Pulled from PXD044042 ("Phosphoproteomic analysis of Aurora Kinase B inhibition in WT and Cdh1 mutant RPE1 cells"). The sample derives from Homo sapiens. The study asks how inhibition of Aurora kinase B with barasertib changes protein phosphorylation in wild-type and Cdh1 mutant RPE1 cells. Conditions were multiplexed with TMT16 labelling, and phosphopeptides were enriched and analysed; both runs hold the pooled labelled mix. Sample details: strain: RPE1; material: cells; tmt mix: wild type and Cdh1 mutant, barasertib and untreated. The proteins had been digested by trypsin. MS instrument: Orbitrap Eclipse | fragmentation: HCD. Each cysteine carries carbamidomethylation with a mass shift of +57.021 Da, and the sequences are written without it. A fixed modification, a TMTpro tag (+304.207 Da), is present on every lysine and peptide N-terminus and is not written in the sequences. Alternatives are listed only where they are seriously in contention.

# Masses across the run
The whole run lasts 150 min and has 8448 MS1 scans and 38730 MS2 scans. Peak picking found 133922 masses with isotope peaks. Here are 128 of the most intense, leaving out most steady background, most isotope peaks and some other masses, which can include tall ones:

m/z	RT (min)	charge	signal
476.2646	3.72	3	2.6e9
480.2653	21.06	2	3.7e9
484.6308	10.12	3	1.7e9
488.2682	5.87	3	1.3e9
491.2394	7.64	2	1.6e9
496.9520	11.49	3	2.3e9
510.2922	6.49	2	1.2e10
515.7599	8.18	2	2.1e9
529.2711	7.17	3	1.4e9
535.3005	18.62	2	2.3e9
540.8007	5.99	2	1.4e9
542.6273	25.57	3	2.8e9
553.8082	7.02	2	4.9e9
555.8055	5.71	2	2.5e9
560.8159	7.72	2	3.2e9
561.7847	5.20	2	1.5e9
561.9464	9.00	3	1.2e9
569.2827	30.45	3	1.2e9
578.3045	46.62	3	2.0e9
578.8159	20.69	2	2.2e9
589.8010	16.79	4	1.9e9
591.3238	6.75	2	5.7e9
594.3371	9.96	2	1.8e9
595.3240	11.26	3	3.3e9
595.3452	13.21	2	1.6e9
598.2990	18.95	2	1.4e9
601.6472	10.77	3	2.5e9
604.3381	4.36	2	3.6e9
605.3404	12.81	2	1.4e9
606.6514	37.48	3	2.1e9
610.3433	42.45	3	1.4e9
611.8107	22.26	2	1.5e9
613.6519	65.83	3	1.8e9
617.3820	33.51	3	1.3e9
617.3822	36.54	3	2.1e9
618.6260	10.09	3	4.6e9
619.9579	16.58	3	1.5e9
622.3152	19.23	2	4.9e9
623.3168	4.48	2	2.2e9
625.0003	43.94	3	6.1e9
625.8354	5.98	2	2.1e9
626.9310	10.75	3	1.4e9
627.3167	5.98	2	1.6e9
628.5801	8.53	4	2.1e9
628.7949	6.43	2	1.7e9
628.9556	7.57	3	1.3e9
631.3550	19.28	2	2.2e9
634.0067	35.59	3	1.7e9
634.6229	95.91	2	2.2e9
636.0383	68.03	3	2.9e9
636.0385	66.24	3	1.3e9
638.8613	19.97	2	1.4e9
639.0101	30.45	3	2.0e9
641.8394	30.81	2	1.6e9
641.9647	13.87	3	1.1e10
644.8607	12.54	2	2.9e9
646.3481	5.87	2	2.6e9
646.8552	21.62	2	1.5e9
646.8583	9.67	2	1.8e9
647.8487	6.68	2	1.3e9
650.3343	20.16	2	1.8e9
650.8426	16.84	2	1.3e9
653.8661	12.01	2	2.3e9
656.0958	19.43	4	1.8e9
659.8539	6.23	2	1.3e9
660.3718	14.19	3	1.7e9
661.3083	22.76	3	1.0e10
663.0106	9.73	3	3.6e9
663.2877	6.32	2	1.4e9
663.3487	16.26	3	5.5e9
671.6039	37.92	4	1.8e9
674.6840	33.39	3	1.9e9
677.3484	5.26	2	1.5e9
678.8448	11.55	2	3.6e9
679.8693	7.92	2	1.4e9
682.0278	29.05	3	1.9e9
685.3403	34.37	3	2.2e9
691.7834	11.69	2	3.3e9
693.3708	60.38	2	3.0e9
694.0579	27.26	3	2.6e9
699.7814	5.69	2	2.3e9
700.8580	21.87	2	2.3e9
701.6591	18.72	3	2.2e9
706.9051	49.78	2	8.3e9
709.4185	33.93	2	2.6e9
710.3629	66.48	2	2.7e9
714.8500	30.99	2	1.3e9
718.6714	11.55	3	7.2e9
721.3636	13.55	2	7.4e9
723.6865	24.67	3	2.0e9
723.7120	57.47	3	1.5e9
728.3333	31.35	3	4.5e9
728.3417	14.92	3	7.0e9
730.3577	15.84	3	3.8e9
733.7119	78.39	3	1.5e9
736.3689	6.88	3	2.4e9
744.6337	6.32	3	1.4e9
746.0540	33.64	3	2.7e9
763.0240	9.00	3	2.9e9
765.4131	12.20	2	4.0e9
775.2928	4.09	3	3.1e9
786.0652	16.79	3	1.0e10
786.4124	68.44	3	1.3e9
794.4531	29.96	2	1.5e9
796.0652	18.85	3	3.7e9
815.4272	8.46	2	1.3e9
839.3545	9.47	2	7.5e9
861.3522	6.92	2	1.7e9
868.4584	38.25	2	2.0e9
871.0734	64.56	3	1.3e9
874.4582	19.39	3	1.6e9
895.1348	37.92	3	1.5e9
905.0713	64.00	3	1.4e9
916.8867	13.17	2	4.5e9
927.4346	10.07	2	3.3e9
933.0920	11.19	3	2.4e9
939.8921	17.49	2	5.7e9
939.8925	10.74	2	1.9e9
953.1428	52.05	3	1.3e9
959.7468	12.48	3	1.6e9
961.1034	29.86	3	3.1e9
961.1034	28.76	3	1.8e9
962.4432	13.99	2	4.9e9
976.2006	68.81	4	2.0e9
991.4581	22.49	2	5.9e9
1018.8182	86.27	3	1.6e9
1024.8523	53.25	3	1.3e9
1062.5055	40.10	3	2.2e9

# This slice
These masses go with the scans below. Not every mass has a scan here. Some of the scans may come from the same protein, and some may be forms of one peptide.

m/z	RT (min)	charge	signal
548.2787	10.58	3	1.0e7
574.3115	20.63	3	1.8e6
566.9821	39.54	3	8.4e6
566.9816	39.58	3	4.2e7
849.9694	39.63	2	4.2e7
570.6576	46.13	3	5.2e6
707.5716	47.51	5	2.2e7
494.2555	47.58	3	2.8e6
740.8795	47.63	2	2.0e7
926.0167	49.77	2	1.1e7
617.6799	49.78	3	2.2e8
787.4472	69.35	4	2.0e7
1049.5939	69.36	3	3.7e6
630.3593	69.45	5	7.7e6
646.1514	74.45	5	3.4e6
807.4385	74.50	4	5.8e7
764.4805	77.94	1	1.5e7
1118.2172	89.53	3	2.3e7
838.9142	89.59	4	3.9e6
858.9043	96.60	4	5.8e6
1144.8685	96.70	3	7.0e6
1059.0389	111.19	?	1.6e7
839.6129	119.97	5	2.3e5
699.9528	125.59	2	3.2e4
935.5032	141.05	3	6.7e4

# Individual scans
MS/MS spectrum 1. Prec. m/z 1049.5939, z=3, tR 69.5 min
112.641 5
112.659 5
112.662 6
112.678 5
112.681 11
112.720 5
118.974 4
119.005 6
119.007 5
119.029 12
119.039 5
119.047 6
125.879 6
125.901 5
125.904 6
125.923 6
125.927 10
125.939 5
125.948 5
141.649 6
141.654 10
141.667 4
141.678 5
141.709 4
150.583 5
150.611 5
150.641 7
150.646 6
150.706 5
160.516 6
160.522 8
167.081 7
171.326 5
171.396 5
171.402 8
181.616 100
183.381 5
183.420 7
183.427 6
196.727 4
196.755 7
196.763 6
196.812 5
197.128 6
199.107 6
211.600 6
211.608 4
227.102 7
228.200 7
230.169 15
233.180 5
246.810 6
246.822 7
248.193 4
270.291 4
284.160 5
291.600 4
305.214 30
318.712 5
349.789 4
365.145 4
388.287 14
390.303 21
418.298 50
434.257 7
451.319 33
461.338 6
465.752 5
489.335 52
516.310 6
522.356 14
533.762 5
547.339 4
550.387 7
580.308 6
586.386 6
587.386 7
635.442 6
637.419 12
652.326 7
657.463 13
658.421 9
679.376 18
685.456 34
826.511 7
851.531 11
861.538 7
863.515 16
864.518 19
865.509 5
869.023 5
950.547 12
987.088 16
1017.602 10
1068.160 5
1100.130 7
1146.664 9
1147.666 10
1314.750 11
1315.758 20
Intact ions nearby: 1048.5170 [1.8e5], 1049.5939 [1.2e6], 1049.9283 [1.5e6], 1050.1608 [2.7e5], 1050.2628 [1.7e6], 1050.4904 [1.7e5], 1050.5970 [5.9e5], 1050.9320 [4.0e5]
Proposed peptides:
  LAPVPS(+79.97)PEPQKPAPVSPESVK (prob. 0.99)
Protein: Chromosome alignment-maintaining phosphoprotein 1 (CHAMP1, Q96JM3)
Assigned peaks:
- 284.160: int. PVS
- 305.214: intact tag
- 390.303: a1
- 418.298: b1
- 451.319: y1
- 461.338: a2
- 489.335: b2
- 516.310: y7-H2O(2+)
- 550.387: y2
- 586.386: b3
- 637.419: y3
- 657.463: a4
- 658.421: int. PQK
- 685.456: b4
- 826.511: int. PQKPA
- 851.531: b6-H3PO4
- 863.515: y5
- 950.547: y6
- 1146.664: y8
- 1147.666: y8 iso1
- 1314.750: y10

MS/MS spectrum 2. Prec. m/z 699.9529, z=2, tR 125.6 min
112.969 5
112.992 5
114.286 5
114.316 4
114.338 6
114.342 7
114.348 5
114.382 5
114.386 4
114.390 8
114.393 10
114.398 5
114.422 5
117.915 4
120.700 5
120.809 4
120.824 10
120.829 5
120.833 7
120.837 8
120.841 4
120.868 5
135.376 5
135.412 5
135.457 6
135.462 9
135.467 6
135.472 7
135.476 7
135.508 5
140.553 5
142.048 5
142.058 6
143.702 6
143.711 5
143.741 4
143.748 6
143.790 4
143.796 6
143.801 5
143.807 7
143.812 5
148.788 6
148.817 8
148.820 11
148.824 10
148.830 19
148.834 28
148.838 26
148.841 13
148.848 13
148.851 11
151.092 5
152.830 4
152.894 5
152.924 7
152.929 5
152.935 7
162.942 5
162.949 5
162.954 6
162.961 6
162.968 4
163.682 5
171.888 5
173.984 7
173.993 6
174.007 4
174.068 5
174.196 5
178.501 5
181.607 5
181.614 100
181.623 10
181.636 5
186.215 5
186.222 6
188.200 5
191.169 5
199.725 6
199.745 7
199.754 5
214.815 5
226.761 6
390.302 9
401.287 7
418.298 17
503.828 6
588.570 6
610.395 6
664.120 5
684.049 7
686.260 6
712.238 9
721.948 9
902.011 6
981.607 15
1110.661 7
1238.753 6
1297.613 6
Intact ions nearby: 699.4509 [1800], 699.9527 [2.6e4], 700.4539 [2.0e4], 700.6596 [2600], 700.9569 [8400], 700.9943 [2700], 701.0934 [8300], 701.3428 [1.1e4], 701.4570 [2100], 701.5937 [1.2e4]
Proposed peptides: no peptide assigned

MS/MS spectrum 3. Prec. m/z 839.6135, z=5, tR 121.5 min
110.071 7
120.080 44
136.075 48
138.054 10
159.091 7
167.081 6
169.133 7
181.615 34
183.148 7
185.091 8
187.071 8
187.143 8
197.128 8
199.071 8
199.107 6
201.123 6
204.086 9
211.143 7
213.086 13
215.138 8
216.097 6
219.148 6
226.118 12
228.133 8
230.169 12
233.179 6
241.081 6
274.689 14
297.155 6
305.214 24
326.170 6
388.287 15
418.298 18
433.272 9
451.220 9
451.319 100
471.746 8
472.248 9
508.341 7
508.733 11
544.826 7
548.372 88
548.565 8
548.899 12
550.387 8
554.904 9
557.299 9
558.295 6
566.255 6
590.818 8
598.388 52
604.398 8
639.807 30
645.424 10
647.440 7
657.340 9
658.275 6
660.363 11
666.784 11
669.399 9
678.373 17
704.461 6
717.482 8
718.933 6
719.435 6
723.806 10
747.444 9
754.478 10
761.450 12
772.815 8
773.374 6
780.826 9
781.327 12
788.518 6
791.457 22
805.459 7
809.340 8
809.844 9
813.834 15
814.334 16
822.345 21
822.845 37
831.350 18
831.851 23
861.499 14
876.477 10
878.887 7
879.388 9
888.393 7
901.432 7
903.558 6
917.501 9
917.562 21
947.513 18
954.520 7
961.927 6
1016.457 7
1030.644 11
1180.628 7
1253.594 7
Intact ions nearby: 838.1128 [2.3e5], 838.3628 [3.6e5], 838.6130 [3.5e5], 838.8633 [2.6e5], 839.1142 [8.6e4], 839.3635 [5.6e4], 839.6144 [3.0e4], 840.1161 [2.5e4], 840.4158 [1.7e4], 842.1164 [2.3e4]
Proposed peptides:
  HDSEQDNSDNNTIFVQGLGENVTIESVADYFK (prob. 0.90)
Protein: RNA-binding protein FUS (FUS, P35637)
Assigned peaks:
- 110.071: H immonium
- 120.080: F immonium
- 136.075: Y immonium
- 228.133: int. GLG
- 305.214: intact tag
- 451.220: b5(2+)
- 451.319: y1
- 508.733: b6(2+)
- 557.299: b2
- 598.388: y2
- 658.275: b9-NH3(2+)
- 666.784: b9(2+)
- 723.806: b10(2+)
- 761.450: y3
- 773.374: b4
- 780.826: b11(2+)
- 781.327: b11(2+) iso1
- 822.345: b12-H2O(2+)
- 822.845: b12-H2O(2+) iso1
- 831.350: b12(2+)
- 831.851: b12(2+) iso1
- 876.477: y4
- 878.887: b13-H2O(2+)
- 879.388: b13-H2O(2+) iso1
- 901.432: b5
- 947.513: y5
- 1016.457: b6

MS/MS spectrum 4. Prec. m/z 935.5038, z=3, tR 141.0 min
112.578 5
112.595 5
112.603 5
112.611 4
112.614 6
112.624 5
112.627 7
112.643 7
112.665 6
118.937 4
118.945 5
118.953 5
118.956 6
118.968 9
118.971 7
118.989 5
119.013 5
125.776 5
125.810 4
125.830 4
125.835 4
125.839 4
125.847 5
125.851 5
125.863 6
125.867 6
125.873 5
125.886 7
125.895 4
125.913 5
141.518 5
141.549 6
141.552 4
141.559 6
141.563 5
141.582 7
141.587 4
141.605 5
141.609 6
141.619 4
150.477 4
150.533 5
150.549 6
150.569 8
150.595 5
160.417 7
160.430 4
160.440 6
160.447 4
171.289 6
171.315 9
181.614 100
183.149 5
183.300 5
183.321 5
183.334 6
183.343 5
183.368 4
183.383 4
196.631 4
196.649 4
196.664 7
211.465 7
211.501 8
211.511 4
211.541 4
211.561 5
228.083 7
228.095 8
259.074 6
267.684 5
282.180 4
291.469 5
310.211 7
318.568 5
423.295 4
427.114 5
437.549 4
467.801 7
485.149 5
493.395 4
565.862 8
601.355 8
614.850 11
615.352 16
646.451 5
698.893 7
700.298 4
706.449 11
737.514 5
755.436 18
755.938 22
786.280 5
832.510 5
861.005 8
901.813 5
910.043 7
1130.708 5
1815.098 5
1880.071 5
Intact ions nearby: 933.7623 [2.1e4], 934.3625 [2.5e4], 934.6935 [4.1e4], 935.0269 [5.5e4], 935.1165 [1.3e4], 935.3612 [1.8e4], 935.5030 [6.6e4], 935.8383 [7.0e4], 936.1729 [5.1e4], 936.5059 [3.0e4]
Proposed peptides: unknown

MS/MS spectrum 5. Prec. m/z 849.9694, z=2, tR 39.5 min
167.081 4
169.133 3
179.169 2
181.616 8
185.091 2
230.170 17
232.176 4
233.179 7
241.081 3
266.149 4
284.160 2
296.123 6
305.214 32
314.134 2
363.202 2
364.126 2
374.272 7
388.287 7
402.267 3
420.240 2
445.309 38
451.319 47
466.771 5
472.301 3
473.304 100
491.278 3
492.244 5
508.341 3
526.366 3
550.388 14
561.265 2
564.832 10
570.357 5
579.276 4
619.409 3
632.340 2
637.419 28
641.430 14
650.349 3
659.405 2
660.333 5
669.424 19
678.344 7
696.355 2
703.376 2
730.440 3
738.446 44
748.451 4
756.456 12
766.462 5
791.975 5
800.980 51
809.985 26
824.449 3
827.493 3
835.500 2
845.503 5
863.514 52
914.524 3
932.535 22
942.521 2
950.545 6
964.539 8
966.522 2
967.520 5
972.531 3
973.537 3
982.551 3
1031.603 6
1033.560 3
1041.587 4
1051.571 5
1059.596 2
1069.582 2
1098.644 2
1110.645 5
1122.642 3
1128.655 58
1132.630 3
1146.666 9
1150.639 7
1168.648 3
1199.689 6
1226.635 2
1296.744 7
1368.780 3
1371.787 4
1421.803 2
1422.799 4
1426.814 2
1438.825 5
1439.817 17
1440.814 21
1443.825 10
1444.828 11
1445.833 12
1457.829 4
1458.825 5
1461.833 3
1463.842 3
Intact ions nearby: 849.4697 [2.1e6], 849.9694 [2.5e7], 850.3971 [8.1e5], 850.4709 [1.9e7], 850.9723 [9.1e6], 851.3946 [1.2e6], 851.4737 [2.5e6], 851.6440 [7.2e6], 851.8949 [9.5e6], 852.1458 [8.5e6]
Relative to scan 1, this peptide measures about 1447.84 Da lighter. The peaks in common include that scan's y1, y2, y3 and y5.
Proposed peptides:
  PAPVS(+79.97)PESVK (prob. 0.99)
Protein: Chromosome alignment-maintaining phosphoprotein 1 (CHAMP1, Q96JM3)
Assigned peaks:
- 296.123: int. PES-H2O
- 305.214: intact tag
- 314.134: int. PES
- 364.126: int. PVS(+79.97)
- 374.272: a1
- 402.267: b1
- 445.309: a2
- 451.319: y1
- 466.771: y6-H3PO4(2+)
- 473.304: b2
- 550.388: y2
- 564.832: y8-H3PO4(2+)
- 570.357: b3
- 619.409: y3-H2O
- 637.419: y3
- 641.430: a4
- 669.424: b4
- 738.446: b5-H3PO4
- 748.451: y4-H2O
- 766.462: y4
- 800.980: precursor-H3PO4(2+)
- 835.500: b6-H3PO4
- 845.503: y5-H2O
- 863.514: y5
- 932.535: y6-H3PO4
- 964.539: b7-H3PO4
- 1031.603: y7-H3PO4
- 1051.571: b8-H3PO4
- 1128.655: y8-H3PO4
- 1150.639: b9-H3PO4
- 1199.689: y9-H3PO4
- 1226.635: y8

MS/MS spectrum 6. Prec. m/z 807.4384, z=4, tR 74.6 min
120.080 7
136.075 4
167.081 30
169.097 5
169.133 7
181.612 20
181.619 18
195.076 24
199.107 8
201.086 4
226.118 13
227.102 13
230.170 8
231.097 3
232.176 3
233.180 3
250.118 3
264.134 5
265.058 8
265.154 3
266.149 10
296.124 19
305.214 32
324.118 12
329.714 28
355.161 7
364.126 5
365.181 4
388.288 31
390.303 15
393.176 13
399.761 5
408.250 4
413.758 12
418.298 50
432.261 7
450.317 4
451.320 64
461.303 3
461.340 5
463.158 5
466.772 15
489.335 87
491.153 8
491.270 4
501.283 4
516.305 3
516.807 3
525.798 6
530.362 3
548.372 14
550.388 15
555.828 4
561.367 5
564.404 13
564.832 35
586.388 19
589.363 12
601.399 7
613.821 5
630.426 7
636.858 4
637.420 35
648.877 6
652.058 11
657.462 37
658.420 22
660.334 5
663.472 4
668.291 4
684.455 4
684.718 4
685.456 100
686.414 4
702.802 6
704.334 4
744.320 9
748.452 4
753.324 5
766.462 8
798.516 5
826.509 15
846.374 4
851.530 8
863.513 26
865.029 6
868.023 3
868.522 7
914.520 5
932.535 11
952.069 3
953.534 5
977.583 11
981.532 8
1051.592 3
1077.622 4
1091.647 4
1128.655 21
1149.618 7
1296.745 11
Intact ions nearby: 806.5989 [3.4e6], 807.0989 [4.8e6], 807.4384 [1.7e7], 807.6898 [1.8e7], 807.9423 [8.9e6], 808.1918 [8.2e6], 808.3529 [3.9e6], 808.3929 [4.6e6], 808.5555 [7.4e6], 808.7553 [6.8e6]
Compared with scan 1, this peptide measures about 79.96 Da heavier. Shared peaks include that scan's b1, b2, b3, b4, y1, y2, y3 and y5.
Proposed peptides:
  LAPVPS(+79.97)PEPQKPAPVS(+79.97)PESVK (prob. 0.99)
Protein: Chromosome alignment-maintaining phosphoprotein 1 (CHAMP1, Q96JM3)
Assigned peaks:
- 169.097: int. AP
- 199.107: int. PE-CO
- 226.118: int. PQ
- 227.102: int. PE
- 265.058: int. PS(+79.97)
- 266.149: int. PAP
- 305.214: intact tag
- 355.161: int. EPQ
- 364.126: int. VPS(+79.97)
- 390.303: a1
- 418.298: b1
- 432.261: y5(2+)
- 451.320: y1
- 461.340: a2
- 466.772: y6-H3PO4(2+)
- 489.335: b2
- 491.153: int. PS(+79.97)PE
- 516.305: y7-H3PO4(2+)
- 516.807: y7-H3PO4(2+) iso1
- 530.362: int. KP
- 550.388: y2
- 561.367: int. QK
- 564.832: y8-H3PO4(2+)
- 586.388: b3
- 601.399: int. KPA
- 613.821: y8(2+)
- 637.420: y3
- 648.877: y10-H3PO4(2+)
- 657.462: a4
- 658.420: int. PQK
- 684.718: y13(3+)
- 685.456: b4
- 748.452: y4-H2O
- 766.462: y4
- 826.509: int. PQKPA
- 851.530: b6-H3PO4
- 863.513: y5
- 865.029: y11-H3PO4(2+)
- 868.023: b11-H3PO4(2+)
- 932.535: y6-H3PO4
- 952.069: b13-H3PO4(2+)
- 977.583: y13-H3PO4(2+)
- 1077.622: b8-H3PO4
- 1128.655: y8-H3PO4
- 1296.745: y10-H3PO4

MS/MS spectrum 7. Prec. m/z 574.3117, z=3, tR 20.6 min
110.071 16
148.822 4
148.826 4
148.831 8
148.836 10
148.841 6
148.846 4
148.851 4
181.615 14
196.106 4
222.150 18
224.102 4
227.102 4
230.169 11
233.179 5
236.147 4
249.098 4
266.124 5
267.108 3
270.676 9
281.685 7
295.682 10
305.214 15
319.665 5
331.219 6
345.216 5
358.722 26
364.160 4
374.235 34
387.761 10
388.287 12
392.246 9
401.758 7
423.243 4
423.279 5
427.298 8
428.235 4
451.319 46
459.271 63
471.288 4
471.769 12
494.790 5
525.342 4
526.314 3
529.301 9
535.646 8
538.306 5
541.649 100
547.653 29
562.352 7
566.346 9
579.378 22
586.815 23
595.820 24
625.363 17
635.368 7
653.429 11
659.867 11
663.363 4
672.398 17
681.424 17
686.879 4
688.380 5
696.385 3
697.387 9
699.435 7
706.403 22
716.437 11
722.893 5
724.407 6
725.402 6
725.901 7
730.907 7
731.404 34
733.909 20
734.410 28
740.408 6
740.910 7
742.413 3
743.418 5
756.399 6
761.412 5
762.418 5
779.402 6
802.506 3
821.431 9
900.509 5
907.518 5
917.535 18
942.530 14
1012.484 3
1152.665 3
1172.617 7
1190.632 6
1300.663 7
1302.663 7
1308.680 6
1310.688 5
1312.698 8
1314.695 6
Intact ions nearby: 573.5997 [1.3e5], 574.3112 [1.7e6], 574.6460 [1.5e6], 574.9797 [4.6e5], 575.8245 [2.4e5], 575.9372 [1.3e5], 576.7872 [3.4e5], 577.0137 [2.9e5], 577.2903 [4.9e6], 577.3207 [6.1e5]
Proposed peptides:
  S(+79.97)PPLPEHQK (prob. 0.99)
Protein: Chromosome alignment-maintaining phosphoprotein 1 (CHAMP1, Q96JM3)
Assigned peaks:
- 110.071: H immonium
- 305.214: intact tag
- 358.722: y3(2+)
- 364.160: int. PEH
- 423.243: y4(2+)
- 451.319: y1
- 471.288: b2-H3PO4
- 471.769: y5(2+)
- 541.649: precursor-H3PO4(3+)
- 562.352: y2-NH3
- 579.378: y2
- 625.363: y8(2+)
- 681.424: b4-H3PO4
- 716.437: y3
- 779.402: b4
- 907.518: b6-H3PO4
- 942.530: y5
- 1152.665: y7

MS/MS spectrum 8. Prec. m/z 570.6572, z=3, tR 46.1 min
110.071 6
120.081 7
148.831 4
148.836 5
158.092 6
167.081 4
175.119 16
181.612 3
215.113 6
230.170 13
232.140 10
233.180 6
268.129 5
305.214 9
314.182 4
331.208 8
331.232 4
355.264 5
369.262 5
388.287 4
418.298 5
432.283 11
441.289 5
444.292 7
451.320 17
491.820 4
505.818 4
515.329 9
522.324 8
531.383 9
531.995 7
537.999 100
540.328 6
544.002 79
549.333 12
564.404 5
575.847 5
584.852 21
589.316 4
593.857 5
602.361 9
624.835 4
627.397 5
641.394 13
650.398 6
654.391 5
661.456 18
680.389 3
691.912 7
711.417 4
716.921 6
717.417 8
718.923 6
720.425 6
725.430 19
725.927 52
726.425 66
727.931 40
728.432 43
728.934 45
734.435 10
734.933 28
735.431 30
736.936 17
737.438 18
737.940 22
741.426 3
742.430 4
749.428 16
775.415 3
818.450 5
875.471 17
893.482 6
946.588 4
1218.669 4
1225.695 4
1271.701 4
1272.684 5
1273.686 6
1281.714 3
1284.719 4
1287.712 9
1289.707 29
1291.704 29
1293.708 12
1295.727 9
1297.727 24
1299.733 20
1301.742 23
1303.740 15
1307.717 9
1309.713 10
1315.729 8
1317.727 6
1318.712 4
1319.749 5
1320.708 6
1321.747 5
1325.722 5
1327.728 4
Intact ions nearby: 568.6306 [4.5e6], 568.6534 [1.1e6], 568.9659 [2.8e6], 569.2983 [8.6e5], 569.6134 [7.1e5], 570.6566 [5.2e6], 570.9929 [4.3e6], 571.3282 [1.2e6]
Proposed peptides:
  KGS(+79.97)FSALVGR (prob. 0.99)
Protein: Cullin-4A (CUL4A, Q13619)
Assigned peaks:
- 120.081: F immonium
- 158.092: y1-NH3
- 175.119: y1
- 215.113: y2-NH3
- 232.140: y2
- 305.214: intact tag
- 314.182: y3-NH3
- 331.208: y3
- 369.262: b1(2+)
- 432.283: b3-H3PO4(2+)
- 444.292: y4
- 505.818: b4-H3PO4(2+)
- 515.329: y5
- 537.999: precursor-H3PO4(3+)
- 549.333: b5-H3PO4(2+)
- 584.852: b6-H3PO4(2+)
- 589.316: b5-H2O(2+)
- 602.361: y6
- 624.835: b6-H2O(2+)
- 641.394: b7-H3PO4(2+)
- 749.428: y7
- 818.450: y8-H3PO4
- 875.471: y9-H3PO4

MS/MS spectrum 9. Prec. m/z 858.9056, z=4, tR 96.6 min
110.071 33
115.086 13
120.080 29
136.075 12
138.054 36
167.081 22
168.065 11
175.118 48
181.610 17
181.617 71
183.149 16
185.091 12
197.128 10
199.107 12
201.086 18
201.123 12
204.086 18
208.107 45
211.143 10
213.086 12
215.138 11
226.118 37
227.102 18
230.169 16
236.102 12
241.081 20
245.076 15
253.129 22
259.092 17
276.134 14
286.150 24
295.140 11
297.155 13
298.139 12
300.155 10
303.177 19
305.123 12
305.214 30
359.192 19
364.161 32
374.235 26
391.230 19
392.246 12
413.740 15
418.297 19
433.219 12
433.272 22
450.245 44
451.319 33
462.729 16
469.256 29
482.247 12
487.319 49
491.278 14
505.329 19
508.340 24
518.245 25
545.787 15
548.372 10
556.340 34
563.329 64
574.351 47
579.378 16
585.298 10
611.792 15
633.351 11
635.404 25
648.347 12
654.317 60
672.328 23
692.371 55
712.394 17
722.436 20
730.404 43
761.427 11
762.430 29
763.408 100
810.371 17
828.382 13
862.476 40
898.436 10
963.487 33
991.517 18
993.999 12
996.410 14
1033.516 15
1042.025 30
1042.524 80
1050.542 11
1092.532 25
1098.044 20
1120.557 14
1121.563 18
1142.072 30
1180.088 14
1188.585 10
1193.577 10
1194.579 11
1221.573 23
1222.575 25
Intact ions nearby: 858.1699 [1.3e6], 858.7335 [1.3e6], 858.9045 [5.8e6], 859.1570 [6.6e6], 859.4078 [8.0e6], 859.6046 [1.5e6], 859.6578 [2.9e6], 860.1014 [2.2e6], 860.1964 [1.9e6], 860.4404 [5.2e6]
Proposed peptides:
  SLS(+79.97)SS(+79.97)PQAQPPRPAELSDEEVAELFQR (prob. 0.50)
  S(+79.97)LSSS(+79.97)PQAQPPRPAELSDEEVAELFQR (prob. 0.25)
  SLS(+79.97)S(+79.97)SPQAQPPRPAELSDEEVAELFQR (prob. 0.20)
These differ only in where the modification sits.
Protein: GRIP1-associated protein 1 (GRIPAP1, Q4V328)
Assigned peaks for the leading candidate:
- 120.080: F immonium
- 175.118: y1
- 286.150: y2-NH3
- 297.155: int. PQA
- 298.139: int. PAE
- 300.155: int. EVA
- 303.177: y2
- 305.214: intact tag
- 392.246: b1
- 433.219: y3-NH3
- 450.245: y3
- 487.319: b2-H2O
- 505.329: b2
- 563.329: y4
- 574.351: b3-H3PO4
- 648.347: int. PPRPAE
- 654.317: b3-H2O
- 672.328: b3
- 692.371: y5
- 763.408: y6
- 828.382: b5-H3PO4
- 862.476: y7
- 991.517: y8
- 1033.516: y18-NH3(2+)
- 1042.025: y18(2+)
- 1120.557: y9
- 1121.563: y9 iso1

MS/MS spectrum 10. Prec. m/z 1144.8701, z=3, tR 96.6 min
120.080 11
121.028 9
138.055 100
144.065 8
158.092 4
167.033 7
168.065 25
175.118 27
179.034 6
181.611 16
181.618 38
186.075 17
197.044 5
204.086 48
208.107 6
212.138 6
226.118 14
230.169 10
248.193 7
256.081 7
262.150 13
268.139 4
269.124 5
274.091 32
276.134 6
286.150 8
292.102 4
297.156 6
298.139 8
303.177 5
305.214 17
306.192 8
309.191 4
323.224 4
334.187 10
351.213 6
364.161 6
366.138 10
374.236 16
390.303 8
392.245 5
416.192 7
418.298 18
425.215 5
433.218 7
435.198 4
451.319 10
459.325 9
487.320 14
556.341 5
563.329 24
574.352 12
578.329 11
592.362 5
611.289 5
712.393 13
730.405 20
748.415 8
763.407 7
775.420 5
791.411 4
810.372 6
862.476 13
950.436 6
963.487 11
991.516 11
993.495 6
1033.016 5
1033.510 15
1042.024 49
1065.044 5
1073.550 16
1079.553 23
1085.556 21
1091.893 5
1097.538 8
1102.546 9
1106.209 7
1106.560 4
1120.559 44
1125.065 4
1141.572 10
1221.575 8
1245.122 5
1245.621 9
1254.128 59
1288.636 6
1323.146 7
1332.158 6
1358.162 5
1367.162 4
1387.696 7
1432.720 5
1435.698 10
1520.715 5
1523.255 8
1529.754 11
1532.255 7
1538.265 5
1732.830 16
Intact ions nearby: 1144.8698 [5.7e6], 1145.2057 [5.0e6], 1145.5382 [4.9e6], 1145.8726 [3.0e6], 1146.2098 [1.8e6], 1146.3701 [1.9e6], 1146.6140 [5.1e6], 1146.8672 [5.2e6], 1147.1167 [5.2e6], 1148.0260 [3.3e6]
Proposed peptides:
  SLSS(+79.97)S(+79.97)PQAQPPRPAELSDEEVAELFQR (prob. 0.75)
  SLS(+79.97)SS(+79.97)PQAQPPRPAELSDEEVAELFQR (prob. 0.20)
These differ only in where the modification sits.
Protein: GRIP1-associated protein 1 (GRIPAP1, Q4V328)
Assigned peaks for the leading candidate:
- 120.080: F immonium
- 158.092: y1-NH3
- 175.118: y1
- 286.150: y2-NH3
- 297.156: int. PQA
- 298.139: int. PAE
- 303.177: y2
- 305.214: intact tag
- 351.213: int. PPR
- 392.245: b1
- 425.215: int. PQAQ
- 433.218: y3-NH3
- 487.320: b2-H2O
- 563.329: y4
- 574.352: b3-H2O
- 592.362: b3
- 763.407: y6
- 862.476: y7
- 991.516: y8
- 993.495: y17(2+)
- 1033.016: y18-H2O(2+)
- 1033.510: y18-NH3(2+)
- 1042.024: y18(2+)
- 1097.538: y19-NH3(2+)
- 1102.546: y9-H2O
- 1120.559: y9
- 1141.572: y20(2+)
- 1245.122: y22-H2O(2+)
- 1245.621: y22-NH3(2+)
- 1254.128: y22(2+)
- 1288.636: y23-H3PO4(2+)
- 1435.698: y12
- 1732.830: y15

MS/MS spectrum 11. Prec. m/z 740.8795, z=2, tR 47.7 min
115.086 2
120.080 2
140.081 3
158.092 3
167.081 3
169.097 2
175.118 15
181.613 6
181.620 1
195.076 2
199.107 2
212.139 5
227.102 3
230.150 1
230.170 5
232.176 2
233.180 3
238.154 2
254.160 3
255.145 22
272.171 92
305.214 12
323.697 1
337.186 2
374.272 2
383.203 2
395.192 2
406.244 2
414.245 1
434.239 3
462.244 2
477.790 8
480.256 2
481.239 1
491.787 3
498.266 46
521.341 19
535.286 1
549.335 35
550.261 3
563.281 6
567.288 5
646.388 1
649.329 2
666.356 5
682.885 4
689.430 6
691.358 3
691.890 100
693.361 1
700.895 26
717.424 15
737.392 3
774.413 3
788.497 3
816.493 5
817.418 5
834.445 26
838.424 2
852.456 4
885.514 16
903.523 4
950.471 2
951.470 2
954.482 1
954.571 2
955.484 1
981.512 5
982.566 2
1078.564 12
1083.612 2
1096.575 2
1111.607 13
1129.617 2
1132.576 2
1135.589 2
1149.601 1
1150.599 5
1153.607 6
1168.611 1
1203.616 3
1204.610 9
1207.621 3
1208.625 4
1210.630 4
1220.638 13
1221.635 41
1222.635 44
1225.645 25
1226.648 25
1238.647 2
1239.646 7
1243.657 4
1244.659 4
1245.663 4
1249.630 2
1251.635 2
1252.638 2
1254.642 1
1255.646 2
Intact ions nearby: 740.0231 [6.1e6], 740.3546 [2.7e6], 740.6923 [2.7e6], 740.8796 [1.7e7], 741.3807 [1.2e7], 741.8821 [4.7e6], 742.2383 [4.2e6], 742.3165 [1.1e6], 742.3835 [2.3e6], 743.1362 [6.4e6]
Proposed peptides:
  PFPAVS(+79.97)PEPR (prob. 0.99)
Protein: Chromosome alignment-maintaining phosphoprotein 1 (CHAMP1, Q96JM3)
Assigned peaks:
- 120.080: F immonium
- 158.092: y1-NH3
- 169.097: int. PA
- 175.118: y1
- 199.107: int. PE-CO
- 227.102: int. PE
- 254.160: y2-H2O
- 255.145: y2-NH3
- 272.171: y2
- 305.214: intact tag
- 374.272: a1
- 383.203: y3-H2O
- 480.256: y4-H2O
- 481.239: y4-NH3
- 498.266: y4
- 521.341: a2
- 549.335: b2
- 567.288: y5-H3PO4
- 646.388: b3
- 666.356: y6-H3PO4
- 689.430: a4
- 691.890: precursor-H3PO4(2+)
- 717.424: b4
- 737.392: y7-H3PO4
- 788.497: a5
- 816.493: b5
- 834.445: y8-H3PO4
- 885.514: b6-H3PO4
- 981.512: y9-H3PO4
- 982.566: b7-H3PO4
- 1111.607: b8-H3PO4

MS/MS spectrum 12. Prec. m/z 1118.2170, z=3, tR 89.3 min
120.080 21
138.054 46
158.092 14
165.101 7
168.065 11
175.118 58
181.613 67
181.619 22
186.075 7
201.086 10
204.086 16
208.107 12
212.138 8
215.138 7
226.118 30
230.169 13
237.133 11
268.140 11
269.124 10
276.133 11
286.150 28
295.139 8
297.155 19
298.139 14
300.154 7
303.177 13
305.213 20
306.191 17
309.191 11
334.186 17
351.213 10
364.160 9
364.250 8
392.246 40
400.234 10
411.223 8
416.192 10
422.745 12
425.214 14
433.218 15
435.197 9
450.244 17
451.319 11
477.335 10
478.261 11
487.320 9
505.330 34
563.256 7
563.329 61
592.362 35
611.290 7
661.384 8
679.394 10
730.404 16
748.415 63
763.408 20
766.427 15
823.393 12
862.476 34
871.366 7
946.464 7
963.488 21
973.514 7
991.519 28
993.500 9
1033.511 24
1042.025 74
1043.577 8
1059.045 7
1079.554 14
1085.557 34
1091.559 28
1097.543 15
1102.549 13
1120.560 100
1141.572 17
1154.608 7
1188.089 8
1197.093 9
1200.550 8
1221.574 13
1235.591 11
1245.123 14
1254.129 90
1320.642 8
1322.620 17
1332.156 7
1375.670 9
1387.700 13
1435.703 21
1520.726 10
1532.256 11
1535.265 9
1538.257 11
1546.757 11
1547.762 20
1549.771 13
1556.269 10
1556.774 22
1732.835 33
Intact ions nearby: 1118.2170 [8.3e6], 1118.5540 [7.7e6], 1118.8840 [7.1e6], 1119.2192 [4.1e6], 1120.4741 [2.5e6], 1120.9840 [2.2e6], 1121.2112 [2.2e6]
Proposed peptides:
  SLSSS(+79.97)PQAQPPRPAELSDEEVAELFQR (prob. 0.98)
Protein: GRIP1-associated protein 1 (GRIPAP1, Q4V328)
Assigned peaks:
- 120.080: F immonium
- 158.092: y1-NH3
- 175.118: y1
- 201.086: int. AE
- 226.118: int. PQ
- 276.133: int. FQ
- 286.150: y2-NH3
- 297.155: int. PQA
- 298.139: int. PAE
- 300.154: int. EVA
- 303.177: y2
- 305.213: intact tag
- 351.213: int. PPR
- 364.250: a1
- 392.246: b1
- 411.223: int. PAEL
- 425.214: int. PQAQ
- 433.218: y3-NH3
- 450.244: y3
- 477.335: a2
- 487.320: b2-H2O
- 505.330: b2
- 563.329: y4
- 592.362: b3
- 661.384: b4-H2O
- 679.394: b4
- 748.415: b5-H3PO4
- 763.408: y6
- 862.476: y7
- 991.519: y8
- 993.500: y17(2+)
- 1033.511: y18-NH3(2+)
- 1042.025: y18(2+)
- 1085.557: precursor-H3PO4(3+)
- 1097.543: y19-NH3(2+)
- 1102.549: y9-H2O
- 1120.560: y9
- 1141.572: y20(2+)
- 1197.093: b20-H3PO4(2+)
- 1235.591: y10
- 1245.123: y22-H2O(2+)
- 1254.129: y22(2+)
- 1322.620: y11
- 1332.156: y24-H3PO4(2+)
- 1375.670: y25-H3PO4(2+)
- 1435.703: y12
- 1732.835: y15

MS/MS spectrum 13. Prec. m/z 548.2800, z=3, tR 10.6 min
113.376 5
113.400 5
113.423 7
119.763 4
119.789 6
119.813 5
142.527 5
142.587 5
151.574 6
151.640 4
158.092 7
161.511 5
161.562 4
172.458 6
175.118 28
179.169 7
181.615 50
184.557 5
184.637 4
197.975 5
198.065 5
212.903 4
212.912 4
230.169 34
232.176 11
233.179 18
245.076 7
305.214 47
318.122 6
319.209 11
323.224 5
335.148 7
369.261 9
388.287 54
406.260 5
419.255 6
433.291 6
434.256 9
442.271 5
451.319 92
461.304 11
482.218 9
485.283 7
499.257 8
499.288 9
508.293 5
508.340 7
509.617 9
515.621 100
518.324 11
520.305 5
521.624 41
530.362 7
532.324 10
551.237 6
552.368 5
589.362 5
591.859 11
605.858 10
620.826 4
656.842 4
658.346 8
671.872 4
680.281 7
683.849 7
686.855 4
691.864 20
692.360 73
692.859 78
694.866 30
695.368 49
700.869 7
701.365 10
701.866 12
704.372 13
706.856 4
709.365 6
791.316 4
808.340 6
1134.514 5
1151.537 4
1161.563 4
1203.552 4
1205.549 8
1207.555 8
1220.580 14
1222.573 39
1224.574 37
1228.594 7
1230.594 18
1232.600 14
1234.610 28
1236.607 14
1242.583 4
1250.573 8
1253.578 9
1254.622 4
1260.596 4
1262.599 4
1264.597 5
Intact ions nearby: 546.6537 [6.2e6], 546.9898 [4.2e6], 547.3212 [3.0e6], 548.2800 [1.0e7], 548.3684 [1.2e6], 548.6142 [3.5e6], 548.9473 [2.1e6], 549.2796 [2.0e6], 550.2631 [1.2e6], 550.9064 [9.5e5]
Proposed peptides:
  KQES(+79.97)FCR (prob. 0.99)
Protein: GRIP1-associated protein 1 (GRIPAP1, Q4V328)
Assigned peaks:
- 158.092: y1-NH3
- 175.118: y1
- 305.214: intact tag
- 318.122: y2-NH3
- 335.148: y2
- 369.261: b1(2+)
- 433.291: b2(2+)
- 482.218: y3
- 515.621: precursor-H3PO4(3+)
- 532.324: b4-H3PO4(2+)
- 551.237: y4-H3PO4
- 605.858: b5-H3PO4(2+)
- 680.281: y5-H3PO4
- 808.340: y6-H3PO4

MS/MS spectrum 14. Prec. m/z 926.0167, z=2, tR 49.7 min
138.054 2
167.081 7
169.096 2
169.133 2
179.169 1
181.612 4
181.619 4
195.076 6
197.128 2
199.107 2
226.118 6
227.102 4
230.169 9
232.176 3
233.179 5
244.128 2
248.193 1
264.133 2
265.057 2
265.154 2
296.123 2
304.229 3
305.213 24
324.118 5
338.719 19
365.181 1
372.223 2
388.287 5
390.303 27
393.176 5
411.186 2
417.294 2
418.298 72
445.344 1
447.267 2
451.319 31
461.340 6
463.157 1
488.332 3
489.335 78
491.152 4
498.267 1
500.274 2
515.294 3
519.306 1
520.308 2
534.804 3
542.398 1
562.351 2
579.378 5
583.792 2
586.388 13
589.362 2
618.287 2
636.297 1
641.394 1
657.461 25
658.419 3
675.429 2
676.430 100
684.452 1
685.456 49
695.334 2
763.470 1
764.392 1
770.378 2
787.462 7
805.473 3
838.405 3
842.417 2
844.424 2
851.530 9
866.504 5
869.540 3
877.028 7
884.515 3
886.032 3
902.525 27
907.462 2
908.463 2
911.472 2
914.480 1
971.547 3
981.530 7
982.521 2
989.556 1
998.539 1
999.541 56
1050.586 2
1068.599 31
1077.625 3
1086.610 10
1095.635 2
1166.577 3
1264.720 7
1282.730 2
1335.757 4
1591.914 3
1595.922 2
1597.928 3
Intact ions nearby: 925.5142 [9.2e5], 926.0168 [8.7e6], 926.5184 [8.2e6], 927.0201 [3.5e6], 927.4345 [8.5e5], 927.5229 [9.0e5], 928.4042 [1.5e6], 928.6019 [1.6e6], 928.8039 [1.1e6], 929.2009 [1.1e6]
Compared with scan 1, the neutral mass is about 1295.74 Da lighter. Recurring here: scan 1's b1, b2, b3, b4 and y1.
Proposed peptides:
  LAPVPS(+79.97)PEPQK (prob. 0.99)
Protein: Chromosome alignment-maintaining phosphoprotein 1 (CHAMP1, Q96JM3)
Assigned peaks:
- 169.096: int. AP
- 169.133: int. PV-CO
- 197.128: int. PV
- 199.107: int. PE-CO
- 226.118: int. PQ
- 227.102: int. PE
- 265.057: int. PS(+79.97)
- 305.213: intact tag
- 390.303: a1
- 418.298: b1
- 451.319: y1
- 461.340: a2
- 489.335: b2
- 491.152: int. PS(+79.97)PE
- 534.804: y7-H3PO4(2+)
- 562.351: y2-NH3
- 579.378: y2
- 583.792: y7(2+)
- 586.388: b3
- 657.461: a4
- 658.419: y3-H2O
- 676.430: y3
- 685.456: b4
- 787.462: y4-H2O
- 805.473: y4
- 851.530: b6-H3PO4
- 877.028: precursor-H3PO4(2+)
- 884.515: y5-H2O
- 902.525: y5
- 971.547: y6-H3PO4
- 1068.599: y7-H3PO4
- 1077.625: b8-H3PO4
- 1166.577: y7
- 1264.720: y9-H3PO4
- 1335.757: y10-H3PO4

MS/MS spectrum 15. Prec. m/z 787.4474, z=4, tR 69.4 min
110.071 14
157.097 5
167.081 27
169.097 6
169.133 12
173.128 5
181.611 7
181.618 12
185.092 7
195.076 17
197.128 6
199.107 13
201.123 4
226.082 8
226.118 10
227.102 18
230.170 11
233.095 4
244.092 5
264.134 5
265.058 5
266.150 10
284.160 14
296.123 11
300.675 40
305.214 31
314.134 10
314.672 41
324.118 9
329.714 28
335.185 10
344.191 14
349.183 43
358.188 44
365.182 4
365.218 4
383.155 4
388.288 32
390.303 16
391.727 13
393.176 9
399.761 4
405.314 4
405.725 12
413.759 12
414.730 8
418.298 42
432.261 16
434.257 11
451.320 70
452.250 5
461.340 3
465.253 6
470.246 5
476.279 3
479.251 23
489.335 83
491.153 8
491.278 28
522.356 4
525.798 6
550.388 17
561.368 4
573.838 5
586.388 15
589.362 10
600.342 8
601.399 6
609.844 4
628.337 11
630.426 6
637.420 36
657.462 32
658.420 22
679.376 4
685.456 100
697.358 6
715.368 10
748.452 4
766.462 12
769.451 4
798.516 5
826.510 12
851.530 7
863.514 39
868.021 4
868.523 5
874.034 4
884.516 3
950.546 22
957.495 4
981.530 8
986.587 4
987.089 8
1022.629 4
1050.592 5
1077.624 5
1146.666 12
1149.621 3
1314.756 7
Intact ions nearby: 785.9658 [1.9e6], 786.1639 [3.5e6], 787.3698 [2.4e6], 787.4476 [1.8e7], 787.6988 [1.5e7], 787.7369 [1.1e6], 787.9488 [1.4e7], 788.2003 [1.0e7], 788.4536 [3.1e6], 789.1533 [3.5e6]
Same neutral mass as scan 1, at another charge and at about the same time. Shared peaks include that scan's b4, y1, y2, y3, y5, y6, y8 and y10.
Proposed peptides:
  LAPVPS(+79.97)PEPQKPAPVSPESVK (prob. 0.99)
Protein: Chromosome alignment-maintaining phosphoprotein 1 (CHAMP1, Q96JM3)
Assigned peaks:
- 266.150: int. PAP
- 284.160: int. PVS
- 296.123: int. SPE-H2O
- 305.214: intact tag
- 314.134: int. SPE
- 365.218: int. APVP
- 390.303: a1
- 418.298: b1
- 432.261: y5(2+)
- 451.320: y1
- 452.250: int. PAPVS
- 461.340: a2
- 489.335: b2
- 491.153: int. PS(+79.97)PE
- 550.388: y2
- 573.838: y8(2+)
- 586.388: b3
- 601.399: int. KPA
- 637.420: y3
- 657.462: a4
- 658.420: int. PQK
- 685.456: b4
- 748.452: y4-H2O
- 766.462: y4
- 826.510: int. PQKPA
- 851.530: b6-H3PO4
- 863.514: y5
- 868.021: b11-H3PO4(2+)
- 868.523: b11-H3PO4(2+) iso1
- 874.034: y11(2+)
- 884.516: int. PEPQK
- 950.546: y6
- 986.587: y13(2+)
- 987.089: y13(2+) iso1
- 1077.624: b8-H3PO4
- 1146.666: y8
- 1314.756: y10

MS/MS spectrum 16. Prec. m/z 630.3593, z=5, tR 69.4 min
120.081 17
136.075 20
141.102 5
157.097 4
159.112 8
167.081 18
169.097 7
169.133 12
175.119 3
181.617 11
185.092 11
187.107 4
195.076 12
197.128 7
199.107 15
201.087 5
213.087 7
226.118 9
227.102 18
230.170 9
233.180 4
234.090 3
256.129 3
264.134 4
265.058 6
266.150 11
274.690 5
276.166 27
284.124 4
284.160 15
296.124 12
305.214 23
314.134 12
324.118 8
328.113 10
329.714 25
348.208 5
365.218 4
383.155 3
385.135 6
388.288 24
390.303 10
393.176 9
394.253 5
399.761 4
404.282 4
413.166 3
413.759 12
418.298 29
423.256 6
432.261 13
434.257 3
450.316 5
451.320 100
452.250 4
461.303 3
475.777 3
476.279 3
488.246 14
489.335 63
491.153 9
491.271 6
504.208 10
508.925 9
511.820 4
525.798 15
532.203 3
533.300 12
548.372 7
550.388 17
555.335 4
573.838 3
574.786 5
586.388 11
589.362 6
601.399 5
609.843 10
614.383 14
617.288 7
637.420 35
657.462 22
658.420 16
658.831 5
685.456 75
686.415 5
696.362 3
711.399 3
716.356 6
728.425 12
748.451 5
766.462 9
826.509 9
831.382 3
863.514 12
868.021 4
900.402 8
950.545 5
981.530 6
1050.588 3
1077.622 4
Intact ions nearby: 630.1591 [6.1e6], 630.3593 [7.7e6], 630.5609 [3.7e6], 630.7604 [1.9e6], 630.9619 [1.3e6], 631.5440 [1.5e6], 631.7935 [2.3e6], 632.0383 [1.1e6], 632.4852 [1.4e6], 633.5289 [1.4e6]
Proposed peptides:
  LAPVPS(+79.97)PEPQKPAPVSPESVK isolated at M+1 (prob. 0.99)
Protein: Chromosome alignment-maintaining phosphoprotein 1 (CHAMP1, Q96JM3)
Assigned peaks:
- 266.150: int. PAP
- 284.160: int. PVS
- 296.124: int. SPE-H2O
- 305.214: intact tag
- 314.134: int. SPE
- 365.218: int. APVP
- 390.303: a1
- 418.298: b1
- 423.256: y5-H2O(2+)
- 432.261: y5(2+)
- 451.320: y1
- 452.250: int. PAPVS
- 475.777: y6(2+)
- 476.279: y6(2+) iso1
- 489.335: b2
- 491.153: int. PS(+79.97)PE
- 550.388: y2
- 573.838: y8(2+)
- 586.388: b3
- 601.399: int. KPA
- 637.420: y3
- 657.462: a4
- 658.420: int. PQK
- 685.456: b4
- 748.451: y4-H2O
- 766.462: y4
- 826.509: int. PQKPA
- 863.514: y5
- 868.021: b11-H3PO4(2+)
- 950.545: y6
- 1077.622: b8-H3PO4

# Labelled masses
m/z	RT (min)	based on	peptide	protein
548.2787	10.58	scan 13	KQES(+79.97)FCR	GRIPAP1
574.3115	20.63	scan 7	S(+79.97)PPLPEHQK	CHAMP1
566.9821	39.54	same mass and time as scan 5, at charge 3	PAPVS(+79.97)PESVK	CHAMP1
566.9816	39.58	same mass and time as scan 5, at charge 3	PAPVS(+79.97)PESVK	CHAMP1
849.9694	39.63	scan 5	PAPVS(+79.97)PESVK	CHAMP1
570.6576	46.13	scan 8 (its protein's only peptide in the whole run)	KGS(+79.97)FSALVGR	CUL4A (rests on one peptide)
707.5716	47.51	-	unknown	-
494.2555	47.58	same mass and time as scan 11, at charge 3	PFPAVS(+79.97)PEPR	CHAMP1
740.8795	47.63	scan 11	PFPAVS(+79.97)PEPR	CHAMP1
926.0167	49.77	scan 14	LAPVPS(+79.97)PEPQK	CHAMP1
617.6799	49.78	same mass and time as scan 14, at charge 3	LAPVPS(+79.97)PEPQK	CHAMP1
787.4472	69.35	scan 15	LAPVPS(+79.97)PEPQKPAPVSPESVK	CHAMP1
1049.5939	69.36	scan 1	LAPVPS(+79.97)PEPQKPAPVSPESVK	CHAMP1
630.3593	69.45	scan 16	LAPVPS(+79.97)PEPQKPAPVSPESVK isolated at M+1	CHAMP1
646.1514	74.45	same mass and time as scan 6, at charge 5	LAPVPS(+79.97)PEPQKPAPVS(+79.97)PESVK	CHAMP1
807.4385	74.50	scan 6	LAPVPS(+79.97)PEPQKPAPVS(+79.97)PESVK	CHAMP1
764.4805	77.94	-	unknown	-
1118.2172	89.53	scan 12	SLSSS(+79.97)PQAQPPRPAELSDEEVAELFQR	GRIPAP1
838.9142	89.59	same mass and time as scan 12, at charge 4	SLSSS(+79.97)PQAQPPRPAELSDEEVAELFQR	GRIPAP1
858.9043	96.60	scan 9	SLS(+79.97)SS(+79.97)PQAQPPRPAELSDEEVAELFQR (site uncertain)	GRIPAP1
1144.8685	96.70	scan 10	SLSS(+79.97)S(+79.97)PQAQPPRPAELSDEEVAELFQR (site uncertain)	GRIPAP1
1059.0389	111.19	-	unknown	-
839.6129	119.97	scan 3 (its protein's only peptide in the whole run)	HDSEQDNSDNNTIFVQGLGENVTIESVADYFK	FUS (rests on one peptide)
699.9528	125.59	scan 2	unknown	-
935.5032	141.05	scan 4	unknown	-

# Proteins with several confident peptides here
- Scans 1, 5, 6, 7, 11, 14, 15 and 16: 5 peptides of Chromosome alignment-maintaining phosphoprotein 1 (CHAMP1, Q96JM3). These scans cover residues 108-116, 199-219 and 292-301 of its 812 residues.
- Scans 9, 10, 12 and 13: 2 peptides of GRIP1-associated protein 1 (GRIPAP1, Q4V328). These scans cover residues 238-244 and 688-714 of its 841 residues.